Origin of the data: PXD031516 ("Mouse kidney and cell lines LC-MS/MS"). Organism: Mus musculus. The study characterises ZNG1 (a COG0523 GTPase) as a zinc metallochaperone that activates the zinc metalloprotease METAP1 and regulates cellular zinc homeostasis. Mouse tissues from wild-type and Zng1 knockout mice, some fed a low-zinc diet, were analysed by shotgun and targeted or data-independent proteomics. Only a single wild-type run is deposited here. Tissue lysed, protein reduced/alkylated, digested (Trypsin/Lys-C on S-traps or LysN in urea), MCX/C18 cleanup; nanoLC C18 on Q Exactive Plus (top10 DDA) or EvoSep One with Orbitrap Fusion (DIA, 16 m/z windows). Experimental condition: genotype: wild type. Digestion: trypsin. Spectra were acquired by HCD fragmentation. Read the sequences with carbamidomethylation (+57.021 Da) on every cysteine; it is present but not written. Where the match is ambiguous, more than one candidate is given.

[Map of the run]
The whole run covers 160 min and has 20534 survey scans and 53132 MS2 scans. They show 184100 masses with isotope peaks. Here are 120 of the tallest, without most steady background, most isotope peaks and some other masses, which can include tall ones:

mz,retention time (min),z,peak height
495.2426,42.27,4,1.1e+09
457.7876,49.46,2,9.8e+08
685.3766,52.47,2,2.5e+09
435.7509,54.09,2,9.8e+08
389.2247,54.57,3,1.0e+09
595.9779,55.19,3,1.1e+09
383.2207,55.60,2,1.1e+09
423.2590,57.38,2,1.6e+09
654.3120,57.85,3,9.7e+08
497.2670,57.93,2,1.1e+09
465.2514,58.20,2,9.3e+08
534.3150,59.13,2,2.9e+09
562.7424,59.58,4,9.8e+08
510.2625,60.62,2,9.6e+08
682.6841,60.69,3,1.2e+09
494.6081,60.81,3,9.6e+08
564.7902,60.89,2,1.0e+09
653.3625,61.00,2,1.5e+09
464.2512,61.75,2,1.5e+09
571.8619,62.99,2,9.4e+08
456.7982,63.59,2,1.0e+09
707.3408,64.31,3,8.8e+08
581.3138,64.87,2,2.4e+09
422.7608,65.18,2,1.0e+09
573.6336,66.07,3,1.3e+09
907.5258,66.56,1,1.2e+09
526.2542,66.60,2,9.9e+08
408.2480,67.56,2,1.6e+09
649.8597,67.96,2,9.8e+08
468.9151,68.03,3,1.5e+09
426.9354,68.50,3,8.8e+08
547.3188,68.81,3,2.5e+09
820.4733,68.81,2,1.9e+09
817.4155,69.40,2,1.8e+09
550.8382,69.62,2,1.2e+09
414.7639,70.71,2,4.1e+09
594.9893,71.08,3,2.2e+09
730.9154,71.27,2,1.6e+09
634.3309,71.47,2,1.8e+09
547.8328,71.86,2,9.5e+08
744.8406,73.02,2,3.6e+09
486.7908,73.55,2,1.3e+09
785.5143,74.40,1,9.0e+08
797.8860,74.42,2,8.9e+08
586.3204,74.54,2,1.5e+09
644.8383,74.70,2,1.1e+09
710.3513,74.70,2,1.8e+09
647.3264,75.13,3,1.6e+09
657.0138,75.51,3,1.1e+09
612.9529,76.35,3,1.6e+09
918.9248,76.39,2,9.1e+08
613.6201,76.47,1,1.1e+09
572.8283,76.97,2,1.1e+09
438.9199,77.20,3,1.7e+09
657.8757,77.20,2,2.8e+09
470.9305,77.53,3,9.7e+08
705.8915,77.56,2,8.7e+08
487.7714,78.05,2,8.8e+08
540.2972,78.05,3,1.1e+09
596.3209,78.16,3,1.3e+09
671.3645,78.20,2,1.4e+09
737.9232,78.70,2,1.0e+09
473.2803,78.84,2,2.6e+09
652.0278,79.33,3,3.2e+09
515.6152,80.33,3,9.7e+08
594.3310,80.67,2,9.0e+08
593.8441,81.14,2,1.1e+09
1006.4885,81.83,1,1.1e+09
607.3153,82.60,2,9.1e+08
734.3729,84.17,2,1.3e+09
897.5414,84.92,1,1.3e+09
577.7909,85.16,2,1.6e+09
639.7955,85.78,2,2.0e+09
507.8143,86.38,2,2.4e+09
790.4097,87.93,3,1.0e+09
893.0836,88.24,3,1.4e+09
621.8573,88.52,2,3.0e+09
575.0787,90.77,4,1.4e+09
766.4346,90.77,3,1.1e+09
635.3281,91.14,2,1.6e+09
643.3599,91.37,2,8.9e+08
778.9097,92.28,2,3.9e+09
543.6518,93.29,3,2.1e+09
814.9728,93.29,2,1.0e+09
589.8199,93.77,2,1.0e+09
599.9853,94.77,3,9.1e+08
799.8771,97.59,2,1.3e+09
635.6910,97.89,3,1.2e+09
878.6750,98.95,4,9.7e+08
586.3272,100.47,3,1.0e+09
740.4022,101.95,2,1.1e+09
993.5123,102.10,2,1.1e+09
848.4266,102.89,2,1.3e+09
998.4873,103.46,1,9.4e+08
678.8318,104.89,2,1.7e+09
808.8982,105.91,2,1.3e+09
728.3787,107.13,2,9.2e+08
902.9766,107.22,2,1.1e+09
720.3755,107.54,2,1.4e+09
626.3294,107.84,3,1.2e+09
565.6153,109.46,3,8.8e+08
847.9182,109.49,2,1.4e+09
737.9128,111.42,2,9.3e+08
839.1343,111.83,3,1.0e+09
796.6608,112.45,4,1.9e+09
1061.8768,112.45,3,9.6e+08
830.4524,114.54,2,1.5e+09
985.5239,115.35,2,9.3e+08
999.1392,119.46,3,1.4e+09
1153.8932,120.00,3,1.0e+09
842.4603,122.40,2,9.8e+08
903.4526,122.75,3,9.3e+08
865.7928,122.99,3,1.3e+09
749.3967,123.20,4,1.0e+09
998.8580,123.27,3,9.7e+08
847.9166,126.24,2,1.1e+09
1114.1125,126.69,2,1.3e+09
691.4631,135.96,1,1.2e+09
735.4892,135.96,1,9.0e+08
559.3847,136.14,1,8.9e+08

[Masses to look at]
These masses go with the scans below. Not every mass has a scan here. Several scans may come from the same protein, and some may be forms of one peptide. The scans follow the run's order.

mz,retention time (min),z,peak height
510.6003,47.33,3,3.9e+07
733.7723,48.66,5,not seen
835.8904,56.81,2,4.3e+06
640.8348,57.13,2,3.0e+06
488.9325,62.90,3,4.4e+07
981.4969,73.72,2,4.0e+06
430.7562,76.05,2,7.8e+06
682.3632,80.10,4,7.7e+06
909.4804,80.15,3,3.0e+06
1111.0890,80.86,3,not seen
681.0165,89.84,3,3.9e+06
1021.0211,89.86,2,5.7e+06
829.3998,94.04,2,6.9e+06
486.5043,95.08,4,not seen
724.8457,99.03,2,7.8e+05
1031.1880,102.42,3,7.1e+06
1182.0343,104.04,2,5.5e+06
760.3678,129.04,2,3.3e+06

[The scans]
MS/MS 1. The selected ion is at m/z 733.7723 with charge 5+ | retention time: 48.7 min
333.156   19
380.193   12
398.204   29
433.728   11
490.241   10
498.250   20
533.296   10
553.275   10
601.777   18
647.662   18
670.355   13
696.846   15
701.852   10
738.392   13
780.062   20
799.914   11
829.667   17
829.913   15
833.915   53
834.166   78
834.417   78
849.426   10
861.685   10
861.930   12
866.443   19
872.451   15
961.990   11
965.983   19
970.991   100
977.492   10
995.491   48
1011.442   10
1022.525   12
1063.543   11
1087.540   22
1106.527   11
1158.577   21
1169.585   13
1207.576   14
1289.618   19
Assigned peaks:
y4	533.296
y5 +H	670.355
y7 +TT	872.451
y9 +SQ	1087.540
y10 +A	1158.577
y11 +M	1289.618
y12(2+) +I	701.852
y14(2+) +PV	799.914
y18(2+)	970.991
y18(3+)	647.662
y20(2+) +GK	1063.543
y22(2+) +PD	1169.585
y22(3+)	780.062
b3 +GFQ	333.156
y15-H2O(2+)	834.417
y18-H2O(2+)	961.990
PTAQ internal	398.204
Proposed peptides: {"GFQPSRPTAQQEPDGKPASSPVIMASQTTHKEEK": "90%"}
Source protein: Coatomer subunit beta' (Copb2, O55029)

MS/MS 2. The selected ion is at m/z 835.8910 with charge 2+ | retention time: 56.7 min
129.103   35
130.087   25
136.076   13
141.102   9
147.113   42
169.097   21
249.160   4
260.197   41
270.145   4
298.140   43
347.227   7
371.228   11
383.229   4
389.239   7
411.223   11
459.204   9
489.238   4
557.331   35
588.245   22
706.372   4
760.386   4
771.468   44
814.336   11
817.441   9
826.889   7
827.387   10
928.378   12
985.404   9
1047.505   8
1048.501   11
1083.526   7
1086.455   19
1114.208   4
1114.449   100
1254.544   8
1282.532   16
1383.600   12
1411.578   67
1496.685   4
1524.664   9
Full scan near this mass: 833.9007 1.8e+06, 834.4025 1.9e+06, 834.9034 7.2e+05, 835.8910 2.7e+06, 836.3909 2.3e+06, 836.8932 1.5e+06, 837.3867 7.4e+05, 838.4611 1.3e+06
Assigned peaks:
y1 +K	147.113
y2 +I	260.197
y3 +E	389.239
y5 +PA	557.331
y10	1083.526
b3 +(ac)-MER	459.204
b4 +E	588.245
b6 +PE	814.336
b7 +N	928.378
b8 +G	985.404
b9 +E	1114.449
b11 +PA	1282.532
b12 +E	1411.578
b13 +I	1524.664
y1-H2O	129.103
y1-NH3	130.087
y3-H2O	371.228
a9	1086.455
a11	1254.544
precursor-H2O(2+)	826.889
PA-CO internal	141.102
PA internal	169.097
EPA internal	298.140
PAEI internal	411.223
precursor-H2O(2+) iso1	827.387
Proposed peptides: {"(ac)-MEREPENGEPAEIK": "99%"}
Source protein: Spartin (Spart, Q8R1X6)

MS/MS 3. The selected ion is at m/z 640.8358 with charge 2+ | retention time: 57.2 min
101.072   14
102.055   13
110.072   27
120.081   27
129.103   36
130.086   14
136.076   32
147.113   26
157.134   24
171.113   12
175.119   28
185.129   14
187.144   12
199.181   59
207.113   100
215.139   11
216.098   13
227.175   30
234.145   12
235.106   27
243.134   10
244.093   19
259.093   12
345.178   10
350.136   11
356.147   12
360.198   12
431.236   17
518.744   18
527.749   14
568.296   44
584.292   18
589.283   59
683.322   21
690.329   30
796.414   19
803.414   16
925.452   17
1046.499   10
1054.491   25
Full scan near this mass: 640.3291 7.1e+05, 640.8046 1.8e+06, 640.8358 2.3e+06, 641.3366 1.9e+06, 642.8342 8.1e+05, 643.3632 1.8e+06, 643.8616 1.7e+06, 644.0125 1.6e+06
Assigned peaks:
y1 +R	175.119
y3 +AN	360.198
y4 +A	431.236
y5 +H	568.296
y6 +D	683.322
y7 +L	796.414
y8 +E	925.452
y9 +E	1054.491
y9(2+)	527.749
y10(2+) +L	584.292
b2 +LL	227.175
y9-H2O(2+)	518.744
a2	199.181
Imm-E	102.055
Imm-H	110.072
Proposed peptides: {"LLEELDHAANR": "99%"}
Source protein: Zinc finger HIT domain-containing protein 2 (Znhit2, Q9QY66)
Apparently also in the isolation window: SFDQLTPEESK, charge 2, m/z 640.81; its peaks: y1 147.113, y2 234.145, b2 235.106, b3 350.136, y5 589.283, y6 690.329, y7 803.414, y9 1046.499

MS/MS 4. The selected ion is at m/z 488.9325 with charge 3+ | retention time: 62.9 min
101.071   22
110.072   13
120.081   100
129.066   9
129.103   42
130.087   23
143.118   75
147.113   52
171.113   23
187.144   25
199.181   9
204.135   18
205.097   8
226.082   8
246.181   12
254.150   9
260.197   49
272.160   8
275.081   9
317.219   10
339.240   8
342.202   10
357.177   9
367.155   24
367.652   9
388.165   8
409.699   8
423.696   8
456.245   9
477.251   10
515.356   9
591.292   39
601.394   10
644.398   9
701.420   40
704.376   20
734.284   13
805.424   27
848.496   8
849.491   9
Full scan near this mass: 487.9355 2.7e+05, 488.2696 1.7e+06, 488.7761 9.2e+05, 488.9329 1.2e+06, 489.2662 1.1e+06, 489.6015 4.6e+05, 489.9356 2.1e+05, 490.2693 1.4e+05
Assigned peaks:
y1 +K	147.113
y2 +I	260.197
y5 +LLD	601.394
y1-H2O	129.103
y1-NH3	130.087
b2-NH3	226.082
b6-NH3	734.284
b6-H2O(2+)	367.155
b6-NH3(2+)	367.652
b7-H2O(2+)	423.696
a1	101.071
LLD internal	342.202
Imm-H	110.072
Proposed peptides: {"QNQEHNILLDIK": "90%"}
Source protein: Keratin, type I cytoskeletal 20 (Krt20, Q9D312) (or a close relative)

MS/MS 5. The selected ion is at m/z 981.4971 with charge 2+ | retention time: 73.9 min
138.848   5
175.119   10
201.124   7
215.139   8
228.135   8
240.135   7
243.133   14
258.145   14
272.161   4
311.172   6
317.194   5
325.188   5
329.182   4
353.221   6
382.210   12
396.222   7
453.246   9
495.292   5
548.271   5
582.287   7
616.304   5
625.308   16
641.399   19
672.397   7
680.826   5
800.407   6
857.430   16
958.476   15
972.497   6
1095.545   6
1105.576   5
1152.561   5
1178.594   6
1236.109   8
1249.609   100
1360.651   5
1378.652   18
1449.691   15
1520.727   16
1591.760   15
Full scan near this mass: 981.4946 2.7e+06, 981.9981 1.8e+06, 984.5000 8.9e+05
Assigned peaks:
y1 +R	175.119
y3 +AA	317.194
y7	800.407
y8 +G	857.430
y9 +T	958.476
y10 +H	1095.545
y10(2+)	548.271
y11 +G	1152.561
y12 +P	1249.609
y12(2+)	625.308
y13 +E	1378.652
y14 +A	1449.691
y15 +A	1520.727
y16 +A	1591.760
b3 +GIS	258.145
b12	1105.576
y12-H2O(2+)	616.304
y13-H2O	1360.651
y13-H2O(2+)	680.826
b3-H2O	240.135
b4-H2O	353.221
b6-H2O	495.292
precursor-H2O(2+)	972.497
IS internal	201.124
SIA internal	272.161
Proposed peptides: {"GISIAAAEPGHTGPAWEAAR": "99%"}
Source protein: Spartin (Spart, Q8R1X6)

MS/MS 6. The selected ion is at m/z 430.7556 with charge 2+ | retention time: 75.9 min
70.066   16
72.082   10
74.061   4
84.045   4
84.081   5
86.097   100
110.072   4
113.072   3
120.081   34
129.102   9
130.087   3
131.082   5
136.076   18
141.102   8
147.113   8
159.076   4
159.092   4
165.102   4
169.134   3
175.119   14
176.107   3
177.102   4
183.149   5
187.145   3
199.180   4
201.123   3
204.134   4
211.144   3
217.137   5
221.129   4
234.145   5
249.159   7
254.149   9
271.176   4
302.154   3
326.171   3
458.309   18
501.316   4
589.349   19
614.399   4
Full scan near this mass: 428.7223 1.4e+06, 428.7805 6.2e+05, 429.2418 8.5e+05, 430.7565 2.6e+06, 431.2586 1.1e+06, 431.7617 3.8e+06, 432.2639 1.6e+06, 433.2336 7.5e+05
Assigned peaks:
y1 +R	175.119
y4 +GIL	458.309
y5 +M	589.349
b2 +GT	159.076
y2-NH3	271.176
b3-H2O	254.149
a2	131.082
IMG internal	302.154
Imm-T	74.061
Imm-L/I	86.097
Proposed peptides: {"GTIMGILR": "98%"}
Source protein: Major facilitator superfamily domain-containing protein 10 (Mfsd10, Q9D2V8)

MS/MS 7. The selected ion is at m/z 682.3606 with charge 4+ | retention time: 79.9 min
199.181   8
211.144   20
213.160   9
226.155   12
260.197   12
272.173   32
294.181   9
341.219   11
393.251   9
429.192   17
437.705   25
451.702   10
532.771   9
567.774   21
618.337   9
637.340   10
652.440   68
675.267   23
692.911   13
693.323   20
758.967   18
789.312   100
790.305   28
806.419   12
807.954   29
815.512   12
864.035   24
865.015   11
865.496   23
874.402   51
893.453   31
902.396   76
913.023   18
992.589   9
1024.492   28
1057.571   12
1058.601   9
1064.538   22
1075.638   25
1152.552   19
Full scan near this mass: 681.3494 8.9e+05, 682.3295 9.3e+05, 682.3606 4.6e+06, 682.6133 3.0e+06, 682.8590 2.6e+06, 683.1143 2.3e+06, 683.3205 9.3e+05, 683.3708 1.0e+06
Assigned peaks:
y2 +IK	260.197
y6	652.440
y9 +PKT(ph)	1058.601
y12(2+) +AVR	692.911
y14(2+) +TE	807.954
y16(2+) +PL	913.023
b6	675.267
b7 +N	789.312
b8 +L	902.396
b8(2+)	451.702
y14-H3PO4(2+)	758.967
y15-H3PO4(2+)	815.512
y16-H3PO4(2+)	864.035
a8	874.402
LP internal	211.144
VI internal	213.160
PK internal	226.155
PPV internal	294.181
PPVV internal	393.251
Proposed peptides: {"SSNRDDNLPLTEAVRPKT(ph)PPVVIK": "85%"}
Source protein: Synapse-associated protein 1 (Syap1, Q9D5V6)

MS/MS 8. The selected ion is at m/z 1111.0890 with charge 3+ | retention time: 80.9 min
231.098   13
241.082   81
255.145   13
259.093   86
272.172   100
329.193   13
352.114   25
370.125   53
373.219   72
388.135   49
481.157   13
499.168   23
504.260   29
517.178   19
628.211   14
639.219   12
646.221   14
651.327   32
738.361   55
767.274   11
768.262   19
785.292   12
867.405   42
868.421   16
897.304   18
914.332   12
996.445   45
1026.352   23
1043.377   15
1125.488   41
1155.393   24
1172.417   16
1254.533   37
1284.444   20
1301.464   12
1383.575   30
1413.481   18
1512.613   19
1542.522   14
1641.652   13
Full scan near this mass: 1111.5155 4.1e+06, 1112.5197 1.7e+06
Assigned peaks:
y2 +PR	272.172
y3 +T	373.219
y4 +M	504.260
y5 +F	651.327
y6 +S	738.361
y7 +E	867.405
y8 +E	996.445
y9 +E	1125.488
y10 +E	1254.533
y11 +E	1383.575
y12 +E	1512.613
y13 +E	1641.652
b6	785.292
b7 +E	914.332
b8 +E	1043.377
b9 +E	1172.417
b10 +E	1301.464
y2-NH3	255.145
b5-NH3	639.219
b6-H2O	767.274
b6-NH3	768.262
b7-NH3	897.304
b8-NH3	1026.352
b9-NH3	1155.393
b10-NH3	1284.444
b12-NH3	1542.522
TE internal	231.098
EE-H2O internal	241.082
EE internal	259.093
EEE-H2O internal	370.125
EEE internal	388.135
EEEE internal	517.178
Proposed peptides: {"QHCTEEEEEEEEEEEEEEEESFMTPR via the M+2 peak": "99%"}
Source protein: Serine/threonine-protein phosphatase 4 regulatory subunit 2 (Ppp4r2, Q0VGB7)

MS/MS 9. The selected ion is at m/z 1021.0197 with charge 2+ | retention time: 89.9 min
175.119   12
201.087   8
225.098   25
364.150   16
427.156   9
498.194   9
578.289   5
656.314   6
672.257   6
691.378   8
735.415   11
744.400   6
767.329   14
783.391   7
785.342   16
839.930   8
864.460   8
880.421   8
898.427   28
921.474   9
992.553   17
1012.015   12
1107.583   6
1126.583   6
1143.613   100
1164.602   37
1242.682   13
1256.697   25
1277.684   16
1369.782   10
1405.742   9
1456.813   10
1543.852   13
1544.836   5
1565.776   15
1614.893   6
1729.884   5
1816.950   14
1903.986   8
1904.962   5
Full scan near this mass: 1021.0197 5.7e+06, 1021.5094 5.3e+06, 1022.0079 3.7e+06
Assigned peaks:
y1 +R	175.119
y5	578.289
y6 +L	691.378
y10	1143.613
y11 +L	1256.697
y12 +L	1369.782
y13 +S	1456.813
y14 +S	1543.852
y15 +A	1614.893
y17 +SD	1816.950
y18 +S	1903.986
b2 +HS	225.098
b4 +SD	427.156
b5 +A	498.194
b7 +SS	672.257
b8 +L	785.342
b9 +L	898.427
b16(2+)	839.930
y10-NH3	1126.583
b8-H2O	767.329
b9-H2O	880.421
precursor-H2O(2+)	1012.015
Proposed peptides: {"HSSDASSLLPQNILSQTSR": "99%"}
Source protein: WW domain-containing adapter protein with coiled-coil (Wac, Q924H7)
Apparently also in the isolation window: AEYLCQIGDKEGALTAFR, charge 2, m/z 1021.51; its peaks: b2 201.087, b3 364.150, y7 735.415, y8 864.460, y9 992.553, y10 1107.583, y11 1164.602, y12 1277.684, y13 1405.742, y14 1565.776

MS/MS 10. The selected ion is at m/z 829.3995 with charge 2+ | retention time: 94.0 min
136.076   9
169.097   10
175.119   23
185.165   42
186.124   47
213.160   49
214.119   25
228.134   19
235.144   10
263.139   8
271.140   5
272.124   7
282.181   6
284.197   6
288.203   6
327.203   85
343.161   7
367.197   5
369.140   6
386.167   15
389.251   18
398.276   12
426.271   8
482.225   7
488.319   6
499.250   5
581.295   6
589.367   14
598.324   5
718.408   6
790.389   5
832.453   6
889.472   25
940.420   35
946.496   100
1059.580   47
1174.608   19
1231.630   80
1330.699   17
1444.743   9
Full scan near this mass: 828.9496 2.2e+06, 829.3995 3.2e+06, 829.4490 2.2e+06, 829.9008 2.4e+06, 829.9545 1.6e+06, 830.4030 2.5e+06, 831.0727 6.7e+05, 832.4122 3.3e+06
Assigned peaks:
y1 +R	175.119
y8	940.420
b2 +VY	263.139
a2	235.144
Imm-Y	136.076
Proposed peptides: {"VYLDNLPSASMYER": "60%"}
Source protein: Peptidylprolyl isomerase domain and WD repeat-containing protein 1 (Ppwd1, Q8CEC6), if the peptide is right
Apparently also in the isolation window: VLNVGDIGGNETVTLR, charge 2, m/z 828.95; its peaks: b2 213.160, y2 288.203, b3 327.203, y3 389.251, b4 426.271, y4 488.319, y5 589.367, b6 598.324, y6 718.408, y7 832.453, y8 889.472, y9 946.496, y10 1059.580, y11 1174.608, y12 1231.630, y13 1330.699, y14 1444.743

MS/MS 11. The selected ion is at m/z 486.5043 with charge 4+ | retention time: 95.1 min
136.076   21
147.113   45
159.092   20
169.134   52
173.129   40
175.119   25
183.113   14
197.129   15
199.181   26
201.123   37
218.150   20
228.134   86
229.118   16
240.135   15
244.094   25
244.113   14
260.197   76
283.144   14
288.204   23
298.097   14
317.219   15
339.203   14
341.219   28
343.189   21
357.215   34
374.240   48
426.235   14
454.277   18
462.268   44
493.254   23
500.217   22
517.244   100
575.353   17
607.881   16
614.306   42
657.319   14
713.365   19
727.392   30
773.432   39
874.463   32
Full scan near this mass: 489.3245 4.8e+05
Assigned peaks:
y1 +K	147.113
y2 +A	218.150
y3 +V	317.219
y4 +H	454.277
y6 +LC	727.392
y7 +F	874.463
b3 +KEV	357.215
b4 +C	517.244
b6 +PV	713.365
y2-NH3	201.123
y8-NH3(2+)	493.254
b2-H2O	240.135
b3-H2O	339.203
b4-NH3	500.217
Proposed peptides: {"KEVCPVLDQFLCHVAK": "99%"}
Source protein: Serine/threonine-protein phosphatase 4 regulatory subunit 2 (Ppp4r2, Q0VGB7)

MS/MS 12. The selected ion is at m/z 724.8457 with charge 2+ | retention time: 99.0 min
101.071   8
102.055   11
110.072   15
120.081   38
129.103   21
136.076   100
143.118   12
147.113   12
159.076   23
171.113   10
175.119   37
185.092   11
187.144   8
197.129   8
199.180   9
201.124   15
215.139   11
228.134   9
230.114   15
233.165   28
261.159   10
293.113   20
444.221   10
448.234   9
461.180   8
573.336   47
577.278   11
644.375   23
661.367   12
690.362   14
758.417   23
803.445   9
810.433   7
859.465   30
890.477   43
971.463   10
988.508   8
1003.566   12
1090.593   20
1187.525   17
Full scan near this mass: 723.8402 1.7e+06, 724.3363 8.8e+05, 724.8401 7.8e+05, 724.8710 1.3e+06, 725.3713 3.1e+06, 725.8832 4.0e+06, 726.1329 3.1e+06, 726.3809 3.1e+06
Assigned peaks:
y1 +R	175.119
y5	573.336
y6 +A	644.375
y7 +N	758.417
y8 +T	859.465
y9 +E	988.508
b3 +(pyro)-QWY	461.180
Imm-Q	101.071
Imm-E	102.055
Imm-Y	136.076
Proposed peptides: {"(pyro)-QWYETNAPSTIR": "99%"}
Source protein: Keratin, type I cytoskeletal 20 (Krt20, Q9D312) (or a close relative)

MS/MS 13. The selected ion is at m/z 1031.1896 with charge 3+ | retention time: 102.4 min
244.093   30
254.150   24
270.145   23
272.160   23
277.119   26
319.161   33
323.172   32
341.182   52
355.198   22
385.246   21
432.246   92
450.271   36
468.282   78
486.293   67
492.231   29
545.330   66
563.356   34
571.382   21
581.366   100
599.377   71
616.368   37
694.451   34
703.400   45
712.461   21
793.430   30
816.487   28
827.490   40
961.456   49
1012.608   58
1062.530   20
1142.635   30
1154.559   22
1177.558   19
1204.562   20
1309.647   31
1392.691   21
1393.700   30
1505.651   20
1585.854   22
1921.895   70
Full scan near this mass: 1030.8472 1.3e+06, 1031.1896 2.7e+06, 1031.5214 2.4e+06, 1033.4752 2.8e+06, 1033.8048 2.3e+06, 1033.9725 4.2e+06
Assigned peaks:
y4	492.231
y9	1062.530
y10 +D	1177.558
y12 +SK	1392.691
y17	1921.895
y17(2+)	961.456
y22(2+)	1204.562
y24(2+) +PL	1309.647
y12 iso1	1393.700
Proposed peptides: {"LSLSAPLTTNGLPESTDSKDSELQLSEEK via the M+2 peak": "90%"}
Source protein: Serine/threonine-protein phosphatase 4 regulatory subunit 2 (Ppp4r2, Q0VGB7)

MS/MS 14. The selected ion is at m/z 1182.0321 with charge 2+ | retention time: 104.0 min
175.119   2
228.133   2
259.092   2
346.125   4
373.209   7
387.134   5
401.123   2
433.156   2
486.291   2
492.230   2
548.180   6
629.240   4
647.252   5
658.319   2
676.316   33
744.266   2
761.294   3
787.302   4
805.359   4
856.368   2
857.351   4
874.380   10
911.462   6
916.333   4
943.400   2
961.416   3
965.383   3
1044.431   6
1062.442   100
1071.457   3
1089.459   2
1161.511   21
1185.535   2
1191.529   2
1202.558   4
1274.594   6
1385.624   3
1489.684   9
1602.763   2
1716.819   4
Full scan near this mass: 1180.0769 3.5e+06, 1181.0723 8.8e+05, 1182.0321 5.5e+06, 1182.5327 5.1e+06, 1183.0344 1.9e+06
Assigned peaks:
y4	492.230
y6 +PS	676.316
y7 +E	805.359
y8 +C	965.383
y9 +P	1062.442
y10 +V	1161.511
y11 +I	1274.594
y13 +SQ	1489.684
y14 +L	1602.763
y15 +N	1716.819
b5	548.180
b6 +V	647.252
b7 +N	761.294
b8 +L	874.380
b9 +S	961.416
b11 +QI	1202.558
y9-H2O	1044.431
y12-NH3	1385.624
b6-H2O	629.240
b7-NH3	744.266
b8-H2O	856.368
b8-NH3	857.351
b9-H2O	943.400
b10-H2O	1071.457
b11-NH3	1185.535
NL internal	228.133
EE internal	259.092
SEE internal	346.125
PCE internal	387.134
SSEE internal	433.156
Proposed peptides: {"DSSEEVNLSQIVPCEPSSEEK": "99%"}
Source protein: Spartin (Spart, Q8R1X6)

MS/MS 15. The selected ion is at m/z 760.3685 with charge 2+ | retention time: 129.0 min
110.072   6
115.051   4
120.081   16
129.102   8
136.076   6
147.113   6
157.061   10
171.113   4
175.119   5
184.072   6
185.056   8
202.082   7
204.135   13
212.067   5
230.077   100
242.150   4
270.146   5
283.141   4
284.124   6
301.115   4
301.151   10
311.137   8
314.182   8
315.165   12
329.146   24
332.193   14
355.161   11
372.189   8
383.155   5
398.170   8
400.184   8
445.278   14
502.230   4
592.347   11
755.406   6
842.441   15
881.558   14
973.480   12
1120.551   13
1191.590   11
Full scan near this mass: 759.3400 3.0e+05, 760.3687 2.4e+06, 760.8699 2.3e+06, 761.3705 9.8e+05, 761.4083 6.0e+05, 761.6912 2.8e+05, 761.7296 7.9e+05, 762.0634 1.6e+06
Assigned peaks:
y1 +K	147.113
y2 +G	204.135
y3 +Q	332.193
y4 +L	445.278
y5 +F	592.347
y6 +Y	755.406
y7 +S	842.441
y8 +M	973.480
y9 +F	1120.551
y10 +A	1191.590
b2 +NN(deam)	230.077
b3 +V	329.146
b4 +A	400.184
y1-H2O	129.102
y3-H2O	314.182
y3-NH3	315.165
b2-H2O	212.067
b3-H2O	311.137
b4-NH3	383.155
a2	202.082
a3	301.151
a4	372.189
VA internal	171.113
LQ internal	242.150
SYF internal	398.170
Imm-F	120.081
Imm-Y	136.076
Proposed peptides: {"NN(deam)VAFMSYFLQGK": "80%", "N(deam)NVAFMSYFLQGK": "20%"}
Source protein: Coatomer subunit beta' (Copb2, O55029)

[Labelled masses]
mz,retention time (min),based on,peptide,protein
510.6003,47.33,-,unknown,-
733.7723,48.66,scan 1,GFQPSRPTAQQEPDGKPASSPVIMASQTTHKEEK,Copb2
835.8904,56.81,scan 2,(ac)-MEREPENGEPAEIK,Spart
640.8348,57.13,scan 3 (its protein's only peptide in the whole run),LLEELDHAANR,Znhit2 (rests on one peptide)
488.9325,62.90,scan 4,QNQEHNILLDIK,Krt20 (or a close relative)
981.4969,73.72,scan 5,GISIAAAEPGHTGPAWEAAR,Spart
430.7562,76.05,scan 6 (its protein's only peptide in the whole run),GTIMGILR,Mfsd10 (rests on one peptide)
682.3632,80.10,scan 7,SSNRDDNLPLTEAVRPKT(ph)PPVVIK,Syap1
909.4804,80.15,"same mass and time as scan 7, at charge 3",SSNRDDNLPLTEAVRPKT(ph)PPVVIK,Syap1
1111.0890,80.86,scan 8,QHCTEEEEEEEEEEEEEEEESFMTPR via the M+2 peak,Ppp4r2
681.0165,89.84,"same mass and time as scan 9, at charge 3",HSSDASSLLPQNILSQTSR,Wac
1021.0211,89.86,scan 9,HSSDASSLLPQNILSQTSR,Wac
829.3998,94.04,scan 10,VYLDNLPSASMYER (uncertain),"Ppwd1, if the peptide is right"
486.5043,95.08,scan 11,KEVCPVLDQFLCHVAK,Ppp4r2
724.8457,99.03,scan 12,(pyro)-QWYETNAPSTIR,Krt20 (or a close relative)
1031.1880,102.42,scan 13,LSLSAPLTTNGLPESTDSKDSELQLSEEK via the M+2 peak,Ppp4r2
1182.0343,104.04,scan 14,DSSEEVNLSQIVPCEPSSEEK,Spart
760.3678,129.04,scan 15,NN(deam)VAFMSYFLQGK (site uncertain),Copb2

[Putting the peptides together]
- Scans 1 and 15: 2 peptides of Coatomer subunit beta' (Copb2, O55029). These scans cover residues 725-737 and 841-874 of its 905 residues.
- Scans 2, 5 and 14: 3 peptides of Spartin (Spart, Q8R1X6). These scans cover residues 1-14, 56-75 and 396-416 of its 671 residues.
- Scans 4 and 12: 2 peptides of Keratin, type I cytoskeletal 20 (Krt20, Q9D312). These scans cover residues 111-122 and 356-367 of its 431 residues.
- Scans 8, 11 and 13: 3 peptides of Serine/threonine-protein phosphatase 4 regulatory subunit 2 (Ppp4r2, Q0VGB7). These scans cover residues 19-34, 182-210 and 293-318 of its 417 residues.